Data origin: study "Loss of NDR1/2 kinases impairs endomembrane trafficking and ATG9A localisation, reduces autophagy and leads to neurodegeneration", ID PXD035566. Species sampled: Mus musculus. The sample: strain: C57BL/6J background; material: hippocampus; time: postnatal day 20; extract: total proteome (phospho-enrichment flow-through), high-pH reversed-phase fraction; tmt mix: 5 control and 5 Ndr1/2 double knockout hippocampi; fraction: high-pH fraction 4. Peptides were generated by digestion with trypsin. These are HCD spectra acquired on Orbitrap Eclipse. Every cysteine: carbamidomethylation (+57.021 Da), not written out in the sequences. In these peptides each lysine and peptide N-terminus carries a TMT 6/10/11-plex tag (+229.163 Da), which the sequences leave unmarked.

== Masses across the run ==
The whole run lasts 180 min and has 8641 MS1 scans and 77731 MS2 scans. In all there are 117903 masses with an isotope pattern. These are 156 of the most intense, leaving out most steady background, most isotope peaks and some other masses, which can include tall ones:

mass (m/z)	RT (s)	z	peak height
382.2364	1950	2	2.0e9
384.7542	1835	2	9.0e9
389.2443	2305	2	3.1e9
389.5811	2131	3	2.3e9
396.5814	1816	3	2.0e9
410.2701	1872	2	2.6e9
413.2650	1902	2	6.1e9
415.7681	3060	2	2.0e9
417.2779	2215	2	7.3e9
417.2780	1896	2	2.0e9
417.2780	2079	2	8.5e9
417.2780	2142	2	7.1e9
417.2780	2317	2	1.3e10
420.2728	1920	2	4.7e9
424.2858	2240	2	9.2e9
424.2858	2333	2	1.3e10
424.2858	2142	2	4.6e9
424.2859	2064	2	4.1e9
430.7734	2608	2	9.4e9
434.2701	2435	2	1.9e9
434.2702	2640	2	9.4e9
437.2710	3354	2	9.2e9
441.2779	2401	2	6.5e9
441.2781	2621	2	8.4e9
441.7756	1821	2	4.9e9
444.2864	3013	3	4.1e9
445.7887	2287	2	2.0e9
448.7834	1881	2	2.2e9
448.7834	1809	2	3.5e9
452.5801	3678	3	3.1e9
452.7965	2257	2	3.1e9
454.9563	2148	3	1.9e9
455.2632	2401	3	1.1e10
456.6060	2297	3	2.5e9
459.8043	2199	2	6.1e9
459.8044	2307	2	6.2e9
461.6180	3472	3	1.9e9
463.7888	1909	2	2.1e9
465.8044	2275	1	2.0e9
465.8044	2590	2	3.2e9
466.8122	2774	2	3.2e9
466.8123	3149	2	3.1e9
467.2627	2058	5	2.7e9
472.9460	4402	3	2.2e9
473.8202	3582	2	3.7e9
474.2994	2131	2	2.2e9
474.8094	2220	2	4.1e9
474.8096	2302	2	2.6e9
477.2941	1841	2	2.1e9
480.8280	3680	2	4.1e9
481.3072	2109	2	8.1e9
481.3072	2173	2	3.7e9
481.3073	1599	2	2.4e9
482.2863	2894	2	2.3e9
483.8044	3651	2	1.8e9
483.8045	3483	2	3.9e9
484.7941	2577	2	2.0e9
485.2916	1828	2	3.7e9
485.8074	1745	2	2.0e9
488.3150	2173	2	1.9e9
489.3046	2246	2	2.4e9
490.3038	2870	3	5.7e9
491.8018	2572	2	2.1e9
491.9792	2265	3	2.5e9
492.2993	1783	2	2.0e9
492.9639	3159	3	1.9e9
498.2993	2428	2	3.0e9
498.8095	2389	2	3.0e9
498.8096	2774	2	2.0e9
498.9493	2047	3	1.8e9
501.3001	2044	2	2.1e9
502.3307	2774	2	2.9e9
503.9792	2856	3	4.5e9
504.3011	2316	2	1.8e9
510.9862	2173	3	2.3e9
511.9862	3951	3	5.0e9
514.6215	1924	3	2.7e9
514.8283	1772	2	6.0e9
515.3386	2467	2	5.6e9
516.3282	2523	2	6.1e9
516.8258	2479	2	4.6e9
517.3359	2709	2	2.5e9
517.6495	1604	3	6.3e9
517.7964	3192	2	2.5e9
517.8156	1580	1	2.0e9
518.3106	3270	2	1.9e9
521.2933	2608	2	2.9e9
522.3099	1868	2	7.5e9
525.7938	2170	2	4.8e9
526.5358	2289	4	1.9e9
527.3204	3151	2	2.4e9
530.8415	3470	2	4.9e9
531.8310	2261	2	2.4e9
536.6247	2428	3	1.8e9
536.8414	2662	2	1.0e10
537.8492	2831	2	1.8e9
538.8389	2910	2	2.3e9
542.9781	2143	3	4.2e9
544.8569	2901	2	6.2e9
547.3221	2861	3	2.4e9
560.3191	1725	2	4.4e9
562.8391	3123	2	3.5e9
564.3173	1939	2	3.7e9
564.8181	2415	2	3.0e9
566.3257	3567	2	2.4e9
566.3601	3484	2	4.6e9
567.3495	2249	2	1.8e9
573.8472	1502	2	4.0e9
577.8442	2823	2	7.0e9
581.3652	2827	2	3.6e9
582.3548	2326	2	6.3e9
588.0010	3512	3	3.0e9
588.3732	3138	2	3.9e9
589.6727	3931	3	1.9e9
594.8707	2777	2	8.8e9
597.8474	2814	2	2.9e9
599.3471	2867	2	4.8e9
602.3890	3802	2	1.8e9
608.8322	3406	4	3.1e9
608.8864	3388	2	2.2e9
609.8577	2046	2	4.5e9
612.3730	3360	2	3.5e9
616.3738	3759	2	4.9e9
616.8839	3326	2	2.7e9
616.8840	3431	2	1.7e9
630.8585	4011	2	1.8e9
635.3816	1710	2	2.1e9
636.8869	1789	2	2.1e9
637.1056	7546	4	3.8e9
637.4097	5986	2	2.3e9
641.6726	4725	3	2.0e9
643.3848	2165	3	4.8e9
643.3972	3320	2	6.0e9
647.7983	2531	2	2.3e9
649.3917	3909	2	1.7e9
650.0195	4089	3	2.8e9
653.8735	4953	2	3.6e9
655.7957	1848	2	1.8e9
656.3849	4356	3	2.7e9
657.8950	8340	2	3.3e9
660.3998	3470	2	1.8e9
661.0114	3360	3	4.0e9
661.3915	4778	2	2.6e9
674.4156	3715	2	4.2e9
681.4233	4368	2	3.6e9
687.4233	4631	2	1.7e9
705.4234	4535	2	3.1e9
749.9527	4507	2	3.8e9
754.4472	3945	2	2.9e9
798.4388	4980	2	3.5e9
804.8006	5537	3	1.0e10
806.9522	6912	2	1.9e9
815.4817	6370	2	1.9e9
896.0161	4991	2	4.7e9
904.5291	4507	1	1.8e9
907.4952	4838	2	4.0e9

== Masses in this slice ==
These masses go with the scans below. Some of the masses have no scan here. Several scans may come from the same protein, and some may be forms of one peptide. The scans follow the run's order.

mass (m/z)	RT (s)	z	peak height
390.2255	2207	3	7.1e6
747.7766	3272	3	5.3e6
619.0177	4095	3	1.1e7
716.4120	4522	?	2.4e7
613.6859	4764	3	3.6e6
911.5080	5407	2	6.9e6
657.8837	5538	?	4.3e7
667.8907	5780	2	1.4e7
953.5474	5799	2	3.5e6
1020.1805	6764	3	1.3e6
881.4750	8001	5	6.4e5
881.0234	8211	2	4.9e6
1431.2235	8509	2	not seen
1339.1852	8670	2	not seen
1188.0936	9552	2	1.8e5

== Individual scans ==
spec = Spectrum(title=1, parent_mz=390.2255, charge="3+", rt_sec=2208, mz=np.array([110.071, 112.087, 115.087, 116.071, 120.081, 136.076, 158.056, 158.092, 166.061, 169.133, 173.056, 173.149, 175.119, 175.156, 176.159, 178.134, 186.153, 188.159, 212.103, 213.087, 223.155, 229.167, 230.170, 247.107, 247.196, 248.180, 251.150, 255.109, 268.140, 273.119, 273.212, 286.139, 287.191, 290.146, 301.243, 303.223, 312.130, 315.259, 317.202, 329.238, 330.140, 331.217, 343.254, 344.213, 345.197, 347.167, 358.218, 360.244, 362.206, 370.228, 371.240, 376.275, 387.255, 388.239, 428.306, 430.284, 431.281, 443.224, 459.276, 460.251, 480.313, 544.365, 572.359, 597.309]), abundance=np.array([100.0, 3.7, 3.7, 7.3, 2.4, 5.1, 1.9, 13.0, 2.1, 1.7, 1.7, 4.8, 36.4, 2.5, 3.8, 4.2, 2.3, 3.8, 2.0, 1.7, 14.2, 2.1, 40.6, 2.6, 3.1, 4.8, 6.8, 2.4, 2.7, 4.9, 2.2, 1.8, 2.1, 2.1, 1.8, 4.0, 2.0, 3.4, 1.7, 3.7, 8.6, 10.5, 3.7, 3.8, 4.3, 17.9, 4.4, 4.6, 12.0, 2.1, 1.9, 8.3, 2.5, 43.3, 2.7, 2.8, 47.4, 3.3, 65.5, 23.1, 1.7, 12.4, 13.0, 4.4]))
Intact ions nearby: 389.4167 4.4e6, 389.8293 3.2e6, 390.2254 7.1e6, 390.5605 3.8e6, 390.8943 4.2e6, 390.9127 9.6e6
Rank 1: TGAIHIGDR (prob. 99%)
Source protein: Glutamate receptor-interacting protein 1 (Grip1, Q925T6)
Annotated peaks: 110.071 imm. H | 459.276 b3 | 431.281 a3 | 388.239 b2 | 230.170 cleaved tag | 175.119 y1 | 460.251 y4 | 347.167 y3 | 223.155 IH-CO internal | 572.359 b4 | 158.092 y1-NH3 | 544.365 a4 | 331.217 b1 | 330.140 y3-NH3 | 251.150 IH internal | 273.119 y2-NH3 | 360.244 a2 | 597.309 y5 | 303.223 a1 | 112.087 imm. R-NH3 | 443.224 y4-NH3 | 290.146 y2 | 370.228 b2-H2O | 286.139 IGD internal | 173.056 GD internal

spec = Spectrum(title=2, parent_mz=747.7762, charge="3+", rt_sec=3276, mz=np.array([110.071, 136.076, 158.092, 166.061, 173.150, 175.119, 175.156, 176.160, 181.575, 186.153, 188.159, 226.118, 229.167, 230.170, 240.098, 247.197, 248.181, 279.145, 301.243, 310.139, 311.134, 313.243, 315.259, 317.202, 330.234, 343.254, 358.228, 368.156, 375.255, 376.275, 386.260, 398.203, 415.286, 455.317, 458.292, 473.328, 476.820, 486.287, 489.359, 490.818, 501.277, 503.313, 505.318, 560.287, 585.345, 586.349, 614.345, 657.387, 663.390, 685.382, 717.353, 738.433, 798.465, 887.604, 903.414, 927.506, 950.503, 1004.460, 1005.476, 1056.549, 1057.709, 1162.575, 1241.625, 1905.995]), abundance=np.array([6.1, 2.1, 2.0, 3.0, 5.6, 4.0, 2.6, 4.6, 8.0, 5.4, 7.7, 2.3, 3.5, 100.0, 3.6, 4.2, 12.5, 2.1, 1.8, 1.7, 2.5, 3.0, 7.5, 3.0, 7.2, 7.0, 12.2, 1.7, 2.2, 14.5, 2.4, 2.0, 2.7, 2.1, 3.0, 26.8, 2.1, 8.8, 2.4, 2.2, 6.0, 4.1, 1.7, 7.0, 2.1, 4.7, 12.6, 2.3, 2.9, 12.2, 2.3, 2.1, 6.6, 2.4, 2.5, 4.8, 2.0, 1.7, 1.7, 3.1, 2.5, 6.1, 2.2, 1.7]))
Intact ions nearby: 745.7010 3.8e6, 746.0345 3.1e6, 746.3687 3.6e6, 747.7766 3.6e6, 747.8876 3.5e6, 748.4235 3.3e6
Rank 1: QQQALEEQGLGKPK (prob. 99%)
Source protein: Calmodulin-regulated spectrin-associated protein 1 (Camsap1, A2AHC3)
Annotated peaks: 230.170 cleaved tag | 473.328 y2 | 376.275 y1 | 614.345 b3 | 358.228 b1 | 685.382 b4 | 486.287 b2 | 330.234 a1 | 798.465 b5 | 927.506 b6 | 586.349 a3 | 1056.549 b7 | 458.292 a2 | 1057.709 y6 | 887.604 y4 | 657.387 a4 | 1241.625 b9 | 455.317 y2-H2O

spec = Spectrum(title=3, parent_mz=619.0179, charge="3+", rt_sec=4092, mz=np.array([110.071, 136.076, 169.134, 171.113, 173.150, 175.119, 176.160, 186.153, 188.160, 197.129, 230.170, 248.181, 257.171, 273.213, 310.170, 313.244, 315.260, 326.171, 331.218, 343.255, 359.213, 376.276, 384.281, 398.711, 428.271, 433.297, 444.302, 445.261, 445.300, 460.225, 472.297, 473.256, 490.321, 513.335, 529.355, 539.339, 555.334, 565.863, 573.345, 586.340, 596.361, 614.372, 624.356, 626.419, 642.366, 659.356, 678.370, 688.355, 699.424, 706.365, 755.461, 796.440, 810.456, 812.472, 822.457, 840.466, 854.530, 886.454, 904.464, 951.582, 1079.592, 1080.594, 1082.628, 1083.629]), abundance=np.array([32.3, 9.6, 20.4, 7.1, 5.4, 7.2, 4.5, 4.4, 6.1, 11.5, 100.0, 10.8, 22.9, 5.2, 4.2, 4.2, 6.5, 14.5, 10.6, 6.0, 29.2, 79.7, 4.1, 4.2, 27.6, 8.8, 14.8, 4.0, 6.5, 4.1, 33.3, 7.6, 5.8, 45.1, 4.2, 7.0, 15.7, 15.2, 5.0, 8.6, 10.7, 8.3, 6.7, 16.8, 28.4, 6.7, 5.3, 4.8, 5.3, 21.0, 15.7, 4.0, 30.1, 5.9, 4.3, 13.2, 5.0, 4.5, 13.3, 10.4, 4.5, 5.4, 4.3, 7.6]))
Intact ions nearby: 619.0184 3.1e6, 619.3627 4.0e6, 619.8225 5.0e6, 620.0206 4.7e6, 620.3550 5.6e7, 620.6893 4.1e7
Rank 1: EIM(ox)SPTPVELHK (prob. 99%)
Source protein: Glutamate receptor-interacting protein 1 (Grip1, Q925T6)
Annotated peaks: 230.170 cleaved tag | 376.276 y1 | 513.335 y2 | 472.297 b2 | 110.071 imm. H | 359.213 b1 | 642.366 b4-CH4SO | 257.171 y2 2+ | 706.365 b4 | 169.134 PV-CO internal | 626.419 y3 | 555.334 b3-CH4SO | 755.461 y4 | 444.302 a2 | 326.171 PVE internal | 904.464 b6 | 840.466 b6-CH4SO | 197.129 PV internal | 331.218 a1 | 951.582 y6 | 678.370 a4 | 854.530 y5 | 688.355 b4-H2O | 886.454 b6-H2O

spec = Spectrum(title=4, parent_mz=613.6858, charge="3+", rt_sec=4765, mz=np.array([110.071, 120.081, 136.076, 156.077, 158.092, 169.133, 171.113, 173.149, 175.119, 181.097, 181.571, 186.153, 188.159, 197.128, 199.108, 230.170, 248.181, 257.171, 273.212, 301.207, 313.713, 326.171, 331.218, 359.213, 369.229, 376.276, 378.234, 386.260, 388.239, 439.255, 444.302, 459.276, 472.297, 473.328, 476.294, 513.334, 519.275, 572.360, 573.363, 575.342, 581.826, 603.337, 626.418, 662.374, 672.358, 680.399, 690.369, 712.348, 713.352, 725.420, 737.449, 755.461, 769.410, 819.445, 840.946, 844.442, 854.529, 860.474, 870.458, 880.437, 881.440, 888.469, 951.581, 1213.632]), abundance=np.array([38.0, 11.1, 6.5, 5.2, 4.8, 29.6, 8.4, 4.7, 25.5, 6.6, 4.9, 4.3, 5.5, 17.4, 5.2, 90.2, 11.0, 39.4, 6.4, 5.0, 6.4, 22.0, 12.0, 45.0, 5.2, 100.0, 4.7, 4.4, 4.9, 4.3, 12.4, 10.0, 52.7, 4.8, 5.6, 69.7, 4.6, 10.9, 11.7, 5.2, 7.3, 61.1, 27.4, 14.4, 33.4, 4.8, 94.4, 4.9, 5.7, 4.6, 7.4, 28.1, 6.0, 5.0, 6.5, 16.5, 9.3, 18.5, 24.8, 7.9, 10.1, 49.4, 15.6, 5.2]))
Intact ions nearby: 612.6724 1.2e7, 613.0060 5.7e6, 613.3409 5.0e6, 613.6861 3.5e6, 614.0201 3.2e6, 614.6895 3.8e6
Compared with scan 3, this peptide measures about 16.00 Da lighter. Shared peaks include scan 3's b2, y1, y2, y2 2+, y3, y4, y5 and y6. Shifted by that mass: that scan's b4 to 690.369, b6 to 888.469.
Rank 1: EIMSPTPVELHK (prob. 99%)
Source protein: Glutamate receptor-interacting protein 1 (Grip1, Q925T6)
Annotated peaks: 376.276 y1 | 690.369 b4 | 230.170 cleaved tag | 513.334 y2 | 603.337 b3 | 472.297 b2 | 888.469 b6 | 359.213 b1 | 257.171 y2 2+ | 110.071 imm. H | 672.358 b4-H2O | 169.133 PV-CO internal | 755.461 y4 | 626.418 y3 | 870.458 b6-H2O | 326.171 PVE internal | 860.474 a6 | 197.128 PV internal | 951.581 y6 | 662.374 a4 | 444.302 a2 | 331.218 a1 | 854.529 y5 | 171.113 PT-CO internal | 737.449 y4-H2O | 181.097 PT-H2O internal | 313.713 y3 2+ | 769.410 b5-H2O | 476.294 y6 2+ | 575.342 y8 2+ | 1213.632 b9 | 199.108 PT internal | 369.229 y4-H2O 2+ | 378.234 y4 2+ | 439.255 PVEL internal

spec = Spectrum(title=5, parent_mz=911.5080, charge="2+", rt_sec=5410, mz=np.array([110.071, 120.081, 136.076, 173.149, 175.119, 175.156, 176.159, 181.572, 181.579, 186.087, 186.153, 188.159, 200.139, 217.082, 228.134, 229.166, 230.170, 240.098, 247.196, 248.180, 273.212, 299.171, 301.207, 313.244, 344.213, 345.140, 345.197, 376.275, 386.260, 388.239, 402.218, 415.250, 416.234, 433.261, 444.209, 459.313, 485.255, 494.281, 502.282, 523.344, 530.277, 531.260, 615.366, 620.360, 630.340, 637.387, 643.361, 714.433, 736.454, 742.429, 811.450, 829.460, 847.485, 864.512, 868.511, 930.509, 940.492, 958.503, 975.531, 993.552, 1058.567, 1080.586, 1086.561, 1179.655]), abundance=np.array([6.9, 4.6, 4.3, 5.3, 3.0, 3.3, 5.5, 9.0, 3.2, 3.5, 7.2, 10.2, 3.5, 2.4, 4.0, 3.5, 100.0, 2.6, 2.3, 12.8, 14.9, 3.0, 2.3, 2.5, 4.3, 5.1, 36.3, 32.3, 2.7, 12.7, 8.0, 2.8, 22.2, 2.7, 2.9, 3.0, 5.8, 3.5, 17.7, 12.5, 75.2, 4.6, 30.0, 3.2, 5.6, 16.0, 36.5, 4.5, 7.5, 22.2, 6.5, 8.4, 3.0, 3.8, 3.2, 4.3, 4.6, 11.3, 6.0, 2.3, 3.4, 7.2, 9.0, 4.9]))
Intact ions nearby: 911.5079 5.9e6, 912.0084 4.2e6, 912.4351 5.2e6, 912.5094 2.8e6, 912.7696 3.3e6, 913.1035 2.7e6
Rank 1: DANIVSEQVNFK (prob. 99%)
Source protein: Calmodulin-regulated spectrin-associated protein 1 (Camsap1, A2AHC3)
Annotated peaks: 230.170 cleaved tag | 530.277 b3 | 643.361 b4 | 345.197 b1 | 376.275 y1 | 615.366 a4 | 416.234 b2 | 742.429 b5 | 502.282 a3 | 637.387 y3 | 388.239 a2 | 523.344 y2 | 958.503 b7 | 1086.561 b8 | 829.460 b6 | 736.454 y4 | 1080.586 y7 | 811.450 b6-H2O | 345.140 SEQ internal | 1179.655 y8 | 120.081 imm. F | 940.492 b7-H2O | 714.433 a5 | 930.509 a7 | 228.134 NI internal | 864.512 y5 | 186.087 AN internal | 200.139 NI-CO internal | 1058.567 a8 | 620.360 y3-NH3 | 299.171 ANI internal | 847.485 y5-NH3 | 444.209 VSEQ internal | 217.082 SE internal | 993.552 y6

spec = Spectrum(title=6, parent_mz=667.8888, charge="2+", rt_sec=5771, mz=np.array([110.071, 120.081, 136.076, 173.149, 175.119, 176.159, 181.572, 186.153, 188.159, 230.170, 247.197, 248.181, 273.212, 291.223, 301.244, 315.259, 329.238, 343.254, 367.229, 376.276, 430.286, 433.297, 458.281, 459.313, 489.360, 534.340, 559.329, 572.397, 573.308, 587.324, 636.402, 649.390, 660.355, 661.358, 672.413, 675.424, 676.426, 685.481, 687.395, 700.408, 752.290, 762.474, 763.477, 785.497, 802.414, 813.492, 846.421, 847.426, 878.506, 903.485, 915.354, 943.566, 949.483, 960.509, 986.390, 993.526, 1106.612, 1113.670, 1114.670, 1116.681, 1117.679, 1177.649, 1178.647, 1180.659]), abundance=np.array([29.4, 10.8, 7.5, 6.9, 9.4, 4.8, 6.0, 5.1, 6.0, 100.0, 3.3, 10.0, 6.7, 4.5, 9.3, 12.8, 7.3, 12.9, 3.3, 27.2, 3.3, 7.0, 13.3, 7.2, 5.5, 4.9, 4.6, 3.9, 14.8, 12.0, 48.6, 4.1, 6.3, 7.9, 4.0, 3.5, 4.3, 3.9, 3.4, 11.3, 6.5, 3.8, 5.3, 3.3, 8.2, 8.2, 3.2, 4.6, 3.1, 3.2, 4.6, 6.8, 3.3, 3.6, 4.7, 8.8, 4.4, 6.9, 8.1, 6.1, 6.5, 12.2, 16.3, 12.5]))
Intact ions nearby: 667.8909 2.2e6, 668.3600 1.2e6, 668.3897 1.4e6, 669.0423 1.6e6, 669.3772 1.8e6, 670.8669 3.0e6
Rank 1: LDDICLK (prob. 99%)
Source protein: Calmodulin-regulated spectrin-associated protein 1 (Camsap1, A2AHC3)
Annotated peaks: 230.170 cleaved tag | 376.276 y1 | 573.308 b3 | 458.281 b2 | 343.254 b1 | 315.259 a1 | 489.360 y2 | 649.390 y3 | 762.474 y4 | 430.286 a2 | 846.421 b5

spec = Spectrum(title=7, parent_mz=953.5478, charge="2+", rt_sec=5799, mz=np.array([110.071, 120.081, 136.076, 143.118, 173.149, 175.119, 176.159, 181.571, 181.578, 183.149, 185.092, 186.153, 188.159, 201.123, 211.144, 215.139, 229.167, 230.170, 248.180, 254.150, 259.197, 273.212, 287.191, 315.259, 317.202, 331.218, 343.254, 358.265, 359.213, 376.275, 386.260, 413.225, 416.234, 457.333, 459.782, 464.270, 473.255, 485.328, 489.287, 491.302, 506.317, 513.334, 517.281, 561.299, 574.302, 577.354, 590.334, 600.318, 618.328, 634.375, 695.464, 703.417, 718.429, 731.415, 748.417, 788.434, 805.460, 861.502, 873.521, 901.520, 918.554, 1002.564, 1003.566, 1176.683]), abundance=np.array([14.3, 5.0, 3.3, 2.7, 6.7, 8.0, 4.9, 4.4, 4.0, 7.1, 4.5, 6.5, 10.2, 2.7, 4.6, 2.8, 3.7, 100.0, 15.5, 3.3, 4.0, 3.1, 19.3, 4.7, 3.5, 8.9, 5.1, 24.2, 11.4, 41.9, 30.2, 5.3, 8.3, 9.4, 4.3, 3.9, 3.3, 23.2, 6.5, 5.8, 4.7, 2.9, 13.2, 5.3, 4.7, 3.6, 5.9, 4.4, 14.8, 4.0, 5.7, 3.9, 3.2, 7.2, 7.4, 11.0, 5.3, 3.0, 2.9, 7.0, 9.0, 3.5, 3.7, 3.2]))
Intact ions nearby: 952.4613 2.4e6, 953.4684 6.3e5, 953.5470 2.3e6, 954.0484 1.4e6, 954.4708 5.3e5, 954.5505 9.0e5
Rank 1: EGTTLGLTVSGGIDK (prob. 99%)
Source protein: Glutamate receptor-interacting protein 1 (Grip1, Q925T6)
Annotated peaks: 230.170 cleaved tag | 376.275 y1 | 358.265 y1-H2O | 618.328 b4 | 517.281 b3 | 359.213 b1 | 788.434 b6 | 331.218 a1 | 416.234 b2 | 731.415 b5 | 901.520 b7 | 489.287 a3 | 590.334 a4 | 491.302 y2 | 805.460 y6 | 600.318 b4-H2O | 703.417 a5 | 1003.566 b8 iso1 | 1002.564 b8 | 718.429 y5 | 873.521 a7

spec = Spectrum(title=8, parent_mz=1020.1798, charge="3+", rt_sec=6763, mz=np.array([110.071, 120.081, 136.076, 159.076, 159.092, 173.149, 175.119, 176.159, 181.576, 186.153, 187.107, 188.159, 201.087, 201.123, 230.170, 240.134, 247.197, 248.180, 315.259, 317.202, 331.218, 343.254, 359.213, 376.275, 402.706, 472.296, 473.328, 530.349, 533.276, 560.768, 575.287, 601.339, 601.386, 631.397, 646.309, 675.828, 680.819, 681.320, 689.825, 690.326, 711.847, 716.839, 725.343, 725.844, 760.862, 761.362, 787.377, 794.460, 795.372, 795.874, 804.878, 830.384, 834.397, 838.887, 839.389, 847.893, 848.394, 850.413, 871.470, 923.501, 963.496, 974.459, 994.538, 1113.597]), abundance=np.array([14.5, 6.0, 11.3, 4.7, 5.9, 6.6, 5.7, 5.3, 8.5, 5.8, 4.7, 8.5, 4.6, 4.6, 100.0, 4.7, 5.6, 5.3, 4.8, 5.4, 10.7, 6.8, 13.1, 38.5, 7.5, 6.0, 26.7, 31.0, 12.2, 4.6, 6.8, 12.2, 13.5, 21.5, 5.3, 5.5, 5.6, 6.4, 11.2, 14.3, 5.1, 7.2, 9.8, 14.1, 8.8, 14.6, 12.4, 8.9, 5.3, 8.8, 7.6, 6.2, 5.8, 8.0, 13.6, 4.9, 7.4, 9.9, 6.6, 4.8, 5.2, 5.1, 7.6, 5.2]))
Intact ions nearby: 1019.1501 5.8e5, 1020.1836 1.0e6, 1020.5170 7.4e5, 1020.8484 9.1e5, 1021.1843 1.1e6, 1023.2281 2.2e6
Rank 1: STDRDWETASAASSLASVAEYTGPK (prob. 99%)
Source protein: Calmodulin-regulated spectrin-associated protein 1 (Camsap1, A2AHC3)
Annotated peaks: 230.170 cleaved tag | 376.275 y1 | 530.349 y3 | 473.328 y2 | 631.397 y4 | 761.362 b12 2+ iso1 | 690.326 b10 2+ iso1 | 725.844 b11 2+ iso1 | 839.389 b14-H2O 2+ iso1 | 787.377 b5-NH3 | 533.276 b3 | 136.076 imm. Y | 689.825 b10 2+ | 725.343 b11 2+ | 794.460 y5 | 795.874 b13-H2O 2+ iso1 | 760.862 b12 2+ | 838.887 b14-H2O 2+ | 994.538 y7 | 402.706 b5 2+ | 848.394 b14 2+ iso1 | 681.320 b10-H2O 2+ iso1 | 159.092 imm. W | 680.819 b10-H2O 2+ | 317.202 b1 | 795.372 b13-H2O 2+ | 646.309 b9 2+ | 974.459 b17-H2O 2+ | 847.893 b14 2+ | 923.501 y6 | 187.107 SV internal | 159.076 AS internal | 201.123 SL internal | 201.087 AE internal

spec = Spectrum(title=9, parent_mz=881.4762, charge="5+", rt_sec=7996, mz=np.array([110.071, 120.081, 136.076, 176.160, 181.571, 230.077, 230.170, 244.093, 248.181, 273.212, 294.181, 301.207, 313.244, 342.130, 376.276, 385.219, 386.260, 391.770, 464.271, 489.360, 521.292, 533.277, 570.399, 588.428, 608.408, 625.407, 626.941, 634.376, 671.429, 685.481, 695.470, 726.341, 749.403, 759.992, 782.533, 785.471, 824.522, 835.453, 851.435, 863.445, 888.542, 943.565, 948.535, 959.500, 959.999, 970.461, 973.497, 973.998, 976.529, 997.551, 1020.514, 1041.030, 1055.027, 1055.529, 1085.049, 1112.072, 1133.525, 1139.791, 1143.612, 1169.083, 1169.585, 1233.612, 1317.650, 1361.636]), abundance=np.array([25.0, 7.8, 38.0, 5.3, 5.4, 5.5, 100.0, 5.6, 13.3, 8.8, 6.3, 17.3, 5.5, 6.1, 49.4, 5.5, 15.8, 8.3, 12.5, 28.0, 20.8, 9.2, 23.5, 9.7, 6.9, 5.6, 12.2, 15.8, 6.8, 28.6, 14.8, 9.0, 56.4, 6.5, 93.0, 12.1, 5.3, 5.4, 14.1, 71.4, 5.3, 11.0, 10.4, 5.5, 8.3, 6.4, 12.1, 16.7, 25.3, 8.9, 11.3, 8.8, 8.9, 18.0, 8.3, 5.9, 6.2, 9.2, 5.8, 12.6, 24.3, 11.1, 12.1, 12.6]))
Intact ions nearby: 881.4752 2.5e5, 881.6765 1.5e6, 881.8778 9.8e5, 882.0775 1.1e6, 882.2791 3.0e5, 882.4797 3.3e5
Rank 1: AYGLDNIPEDLRDPFYIDQYEQEHIKPPVIK (prob. 99%)
Source protein: Calmodulin-regulated spectrin-associated protein 1 (Camsap1, A2AHC3)
Annotated peaks: 230.170 cleaved tag | 782.533 y5 | 863.445 b6 | 749.403 b5 | 376.276 y1 | 136.076 imm. Y | 685.481 y4 | 489.360 y2 | 976.529 b7 | 110.071 imm. H | 1169.585 b18 2+ iso1 | 570.399 y6 2+ | 521.292 b3 | 1055.529 b16 2+ iso1 | 301.207 b1 | 973.998 b15 2+ iso1 | 634.376 b4 | 695.470 y8 2+ | 851.435 b13 2+ | 1169.083 b18 2+ | 464.271 b2 | 626.941 y7 2+ | 973.497 b15 2+ | 1317.650 b10 | 948.535 a7 | 588.428 y3 | 1139.791 y6 | 726.341 PEDLRD internal | 1055.027 b16 2+ | 273.212 a1 | 391.770 y5 2+ | 120.081 imm. F | 608.408 HIK internal | 759.992 y9 2+ | 294.181 PPV internal | 342.130 PED internal | 244.093 DQ internal | 959.500 b7-NH3 | 230.077 DN internal | 385.219 DLR internal | 835.453 a6 | 888.542 y11 2+

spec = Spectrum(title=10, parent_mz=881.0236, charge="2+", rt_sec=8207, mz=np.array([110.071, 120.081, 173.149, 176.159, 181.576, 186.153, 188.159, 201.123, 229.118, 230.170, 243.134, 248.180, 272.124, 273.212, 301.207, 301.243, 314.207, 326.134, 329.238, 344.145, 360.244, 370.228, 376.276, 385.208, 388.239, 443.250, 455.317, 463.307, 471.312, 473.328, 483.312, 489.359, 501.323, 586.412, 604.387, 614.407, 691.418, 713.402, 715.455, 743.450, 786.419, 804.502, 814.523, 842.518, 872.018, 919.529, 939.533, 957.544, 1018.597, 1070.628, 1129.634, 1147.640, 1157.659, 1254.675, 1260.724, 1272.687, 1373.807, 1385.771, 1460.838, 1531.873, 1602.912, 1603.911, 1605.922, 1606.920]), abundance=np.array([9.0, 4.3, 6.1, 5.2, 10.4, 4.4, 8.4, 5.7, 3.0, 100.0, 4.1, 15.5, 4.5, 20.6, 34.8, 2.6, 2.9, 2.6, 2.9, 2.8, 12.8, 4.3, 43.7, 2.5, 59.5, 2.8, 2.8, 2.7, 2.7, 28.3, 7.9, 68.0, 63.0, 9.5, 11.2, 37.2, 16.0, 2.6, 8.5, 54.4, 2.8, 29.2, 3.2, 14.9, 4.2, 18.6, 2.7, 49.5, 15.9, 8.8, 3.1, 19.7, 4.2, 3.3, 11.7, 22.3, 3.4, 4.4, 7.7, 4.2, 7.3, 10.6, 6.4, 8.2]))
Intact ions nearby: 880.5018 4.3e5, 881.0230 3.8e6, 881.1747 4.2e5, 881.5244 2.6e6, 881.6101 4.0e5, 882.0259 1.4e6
Rank 1: ASLIEVDLSDLK (prob. 99%)
Source protein: Calmodulin-regulated spectrin-associated protein 1 (Camsap1, A2AHC3)
Annotated peaks: 230.170 cleaved tag | 489.359 y2 | 501.323 b3 | 388.239 b2 | 743.450 b5 | 957.544 b7 | 376.276 y1 | 614.407 b4 | 301.207 b1 | 804.502 y5 | 473.328 a3 | 1272.687 b10 | 273.212 a1 | 1147.640 y8 | 919.529 y6 | 691.418 y4 | 1018.597 y7 | 842.518 b6 | 360.244 a2 | 1260.724 y9 | 604.387 y3 | 586.412 a4 | 1070.628 b8 | 715.455 a5 | 483.312 b3-H2O | 1460.838 y11 | 201.123 SL internal | 1385.771 b11 | 370.228 b2-H2O | 872.018 p-H2O 2+ | 1157.659 b9 | 243.134 IE internal | 1373.807 y10 | 1254.675 b10-H2O | 814.523 a6 | 1129.634 y8-H2O | 229.118 EV internal | 314.207 SLI internal | 443.250 SLIE internal | 344.145 EVD internal | 939.533 b7-H2O | 326.134 EVD-H2O internal

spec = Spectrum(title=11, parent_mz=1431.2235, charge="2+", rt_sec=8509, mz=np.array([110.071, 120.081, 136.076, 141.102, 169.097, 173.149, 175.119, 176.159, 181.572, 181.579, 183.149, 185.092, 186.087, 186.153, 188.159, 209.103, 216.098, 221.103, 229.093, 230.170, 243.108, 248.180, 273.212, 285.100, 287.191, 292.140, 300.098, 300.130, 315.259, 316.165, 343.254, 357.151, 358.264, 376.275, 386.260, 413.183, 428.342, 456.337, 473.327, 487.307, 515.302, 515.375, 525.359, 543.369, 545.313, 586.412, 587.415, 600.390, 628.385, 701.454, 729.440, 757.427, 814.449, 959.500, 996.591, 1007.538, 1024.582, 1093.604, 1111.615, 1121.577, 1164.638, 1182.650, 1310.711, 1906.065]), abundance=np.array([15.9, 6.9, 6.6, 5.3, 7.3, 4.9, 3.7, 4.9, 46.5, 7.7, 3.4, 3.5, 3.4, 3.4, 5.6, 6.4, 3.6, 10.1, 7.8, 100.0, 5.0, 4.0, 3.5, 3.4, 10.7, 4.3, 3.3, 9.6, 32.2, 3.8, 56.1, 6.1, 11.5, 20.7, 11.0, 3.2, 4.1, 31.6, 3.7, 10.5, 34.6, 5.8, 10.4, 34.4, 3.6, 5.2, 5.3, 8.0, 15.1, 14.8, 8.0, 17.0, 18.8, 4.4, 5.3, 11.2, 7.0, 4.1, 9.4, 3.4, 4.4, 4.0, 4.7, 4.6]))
Rank 1: not identified

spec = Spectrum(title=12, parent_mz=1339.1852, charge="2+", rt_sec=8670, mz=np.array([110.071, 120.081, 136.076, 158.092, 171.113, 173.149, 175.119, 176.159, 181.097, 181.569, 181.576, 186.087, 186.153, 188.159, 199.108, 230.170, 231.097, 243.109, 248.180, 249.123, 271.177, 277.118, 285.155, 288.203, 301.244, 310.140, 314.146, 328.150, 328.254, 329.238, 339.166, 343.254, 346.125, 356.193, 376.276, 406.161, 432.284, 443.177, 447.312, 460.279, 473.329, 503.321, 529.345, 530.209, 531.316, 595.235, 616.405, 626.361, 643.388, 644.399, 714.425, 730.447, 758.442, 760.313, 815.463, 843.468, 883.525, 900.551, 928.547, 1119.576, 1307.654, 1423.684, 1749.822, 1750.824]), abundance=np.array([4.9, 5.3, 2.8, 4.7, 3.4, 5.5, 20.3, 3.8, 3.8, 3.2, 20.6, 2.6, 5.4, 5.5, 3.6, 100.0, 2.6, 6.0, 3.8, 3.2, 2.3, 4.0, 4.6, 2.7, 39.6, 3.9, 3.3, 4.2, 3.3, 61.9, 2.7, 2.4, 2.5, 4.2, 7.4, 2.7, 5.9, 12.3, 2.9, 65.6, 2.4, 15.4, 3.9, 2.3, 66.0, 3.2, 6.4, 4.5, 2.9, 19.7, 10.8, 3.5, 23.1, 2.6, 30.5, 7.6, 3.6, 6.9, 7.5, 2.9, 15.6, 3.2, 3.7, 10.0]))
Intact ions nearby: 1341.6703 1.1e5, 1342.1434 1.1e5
Rank 1: VMAINGIPTEDSTFEEANQLLR (prob. 99%)
Source protein: Glutamate receptor-interacting protein 1 (Grip1, Q925T6)
Annotated peaks: 230.170 cleaved tag | 531.316 b3 | 460.279 b2 | 329.238 b1 | 301.244 a1 | 815.463 b6 | 758.442 b5 | 175.119 y1 | 644.399 b4 | 1307.654 y11 | 503.321 a3 | 443.177 PTED internal | 714.425 y6 | 843.468 y7 | 928.547 b7 | 900.551 a7 | 616.405 a4 | 243.109 NQ internal | 432.284 a2 | 120.081 imm. F | 158.092 y1-NH3 | 285.155 ING internal | 626.361 y5-NH3 | 356.193 NQL internal | 328.150 PTE internal | 277.118 FE internal | 529.345 y4 | 310.140 PTE-H2O internal | 181.097 PT-H2O internal | 1749.822 y15 | 199.108 PT internal | 730.447 a5 | 171.113 GI internal | 314.146 ANQ internal | 249.123 TF internal | 1119.576 y9 | 643.388 y5 | 406.161 FEE internal | 288.203 y2 | 231.097 TE internal | 186.087 AN internal | 346.125 TED internal | 530.209 PTEDS internal | 271.177 y2-NH3

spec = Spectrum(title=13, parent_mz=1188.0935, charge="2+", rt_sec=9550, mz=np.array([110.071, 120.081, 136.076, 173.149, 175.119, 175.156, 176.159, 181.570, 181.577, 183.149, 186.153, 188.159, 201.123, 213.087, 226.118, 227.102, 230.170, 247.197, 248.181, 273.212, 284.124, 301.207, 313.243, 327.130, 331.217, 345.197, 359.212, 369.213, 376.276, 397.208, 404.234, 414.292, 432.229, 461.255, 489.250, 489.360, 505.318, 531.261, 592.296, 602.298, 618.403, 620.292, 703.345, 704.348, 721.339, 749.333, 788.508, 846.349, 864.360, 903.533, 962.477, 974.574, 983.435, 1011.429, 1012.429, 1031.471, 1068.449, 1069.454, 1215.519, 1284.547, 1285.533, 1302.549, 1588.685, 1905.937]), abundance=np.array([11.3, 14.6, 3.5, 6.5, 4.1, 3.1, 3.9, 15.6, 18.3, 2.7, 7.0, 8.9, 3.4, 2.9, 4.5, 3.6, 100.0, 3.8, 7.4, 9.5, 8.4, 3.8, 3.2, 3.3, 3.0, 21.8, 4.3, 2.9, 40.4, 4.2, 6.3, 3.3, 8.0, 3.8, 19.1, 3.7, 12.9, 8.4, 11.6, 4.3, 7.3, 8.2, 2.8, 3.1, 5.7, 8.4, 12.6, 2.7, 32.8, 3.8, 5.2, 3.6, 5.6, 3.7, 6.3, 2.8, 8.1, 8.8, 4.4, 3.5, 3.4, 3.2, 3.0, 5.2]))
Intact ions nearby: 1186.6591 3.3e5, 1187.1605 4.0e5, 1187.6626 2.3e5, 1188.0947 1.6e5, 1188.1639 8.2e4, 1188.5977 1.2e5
Rank 1: DSGMEDFGFSVADGLLEK (prob. 99%)
Source protein: Glutamate receptor-interacting protein 1 (Grip1, Q925T6)
Annotated peaks: 230.170 cleaved tag | 376.276 y1 | 864.360 b6 | 345.197 b1 | 489.250 b3 | 120.081 imm. F | 505.318 y2 | 788.508 y5 | 592.296 a4 | 1069.454 b8 iso1 | 749.333 b5 | 620.292 b4 | 1068.449 b8 | 432.229 b2 | 618.403 y3 | 404.234 a2 | 721.339 a5 | 983.435 a7 | 1215.519 b9 | 461.255 a3 | 903.533 y6 | 1011.429 b7 | 974.574 y7 | 1284.547 b10-H2O | 1302.549 b10 | 846.349 b6-H2O

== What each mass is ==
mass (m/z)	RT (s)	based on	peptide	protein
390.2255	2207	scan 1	TGAIHIGDR	Grip1
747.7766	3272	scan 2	QQQALEEQGLGKPK	Camsap1
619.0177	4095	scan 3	EIM(ox)SPTPVELHK	Grip1
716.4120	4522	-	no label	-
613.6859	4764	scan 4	EIMSPTPVELHK	Grip1
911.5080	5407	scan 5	DANIVSEQVNFK	Camsap1
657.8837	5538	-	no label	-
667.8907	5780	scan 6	LDDICLK	Camsap1
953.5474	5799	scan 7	EGTTLGLTVSGGIDK	Grip1
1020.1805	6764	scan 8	STDRDWETASAASSLASVAEYTGPK	Camsap1
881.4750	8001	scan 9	AYGLDNIPEDLRDPFYIDQYEQEHIKPPVIK	Camsap1
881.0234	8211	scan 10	ASLIEVDLSDLK	Camsap1
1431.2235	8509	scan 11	no label	-
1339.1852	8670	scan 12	VMAINGIPTEDSTFEEANQLLR	Grip1
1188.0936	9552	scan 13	DSGMEDFGFSVADGLLEK	Grip1

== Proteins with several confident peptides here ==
- Scans 1, 3, 4, 7, 12 and 13: 5 peptides of Glutamate receptor-interacting protein 1 (Grip1, Q925T6). These scans cover residues 60-74, 523-544, 710-718, 992-1003 and 1009-1026 of its 1127 residues.
- Scans 2, 5, 6, 8, 9 and 10: 6 peptides of Calmodulin-regulated spectrin-associated protein 1 (Camsap1, A2AHC3). These scans cover residues 49-79, 267-273, 1168-1179, 1212-1223, 1330-1343 and 1421-1445 of its 1581 residues.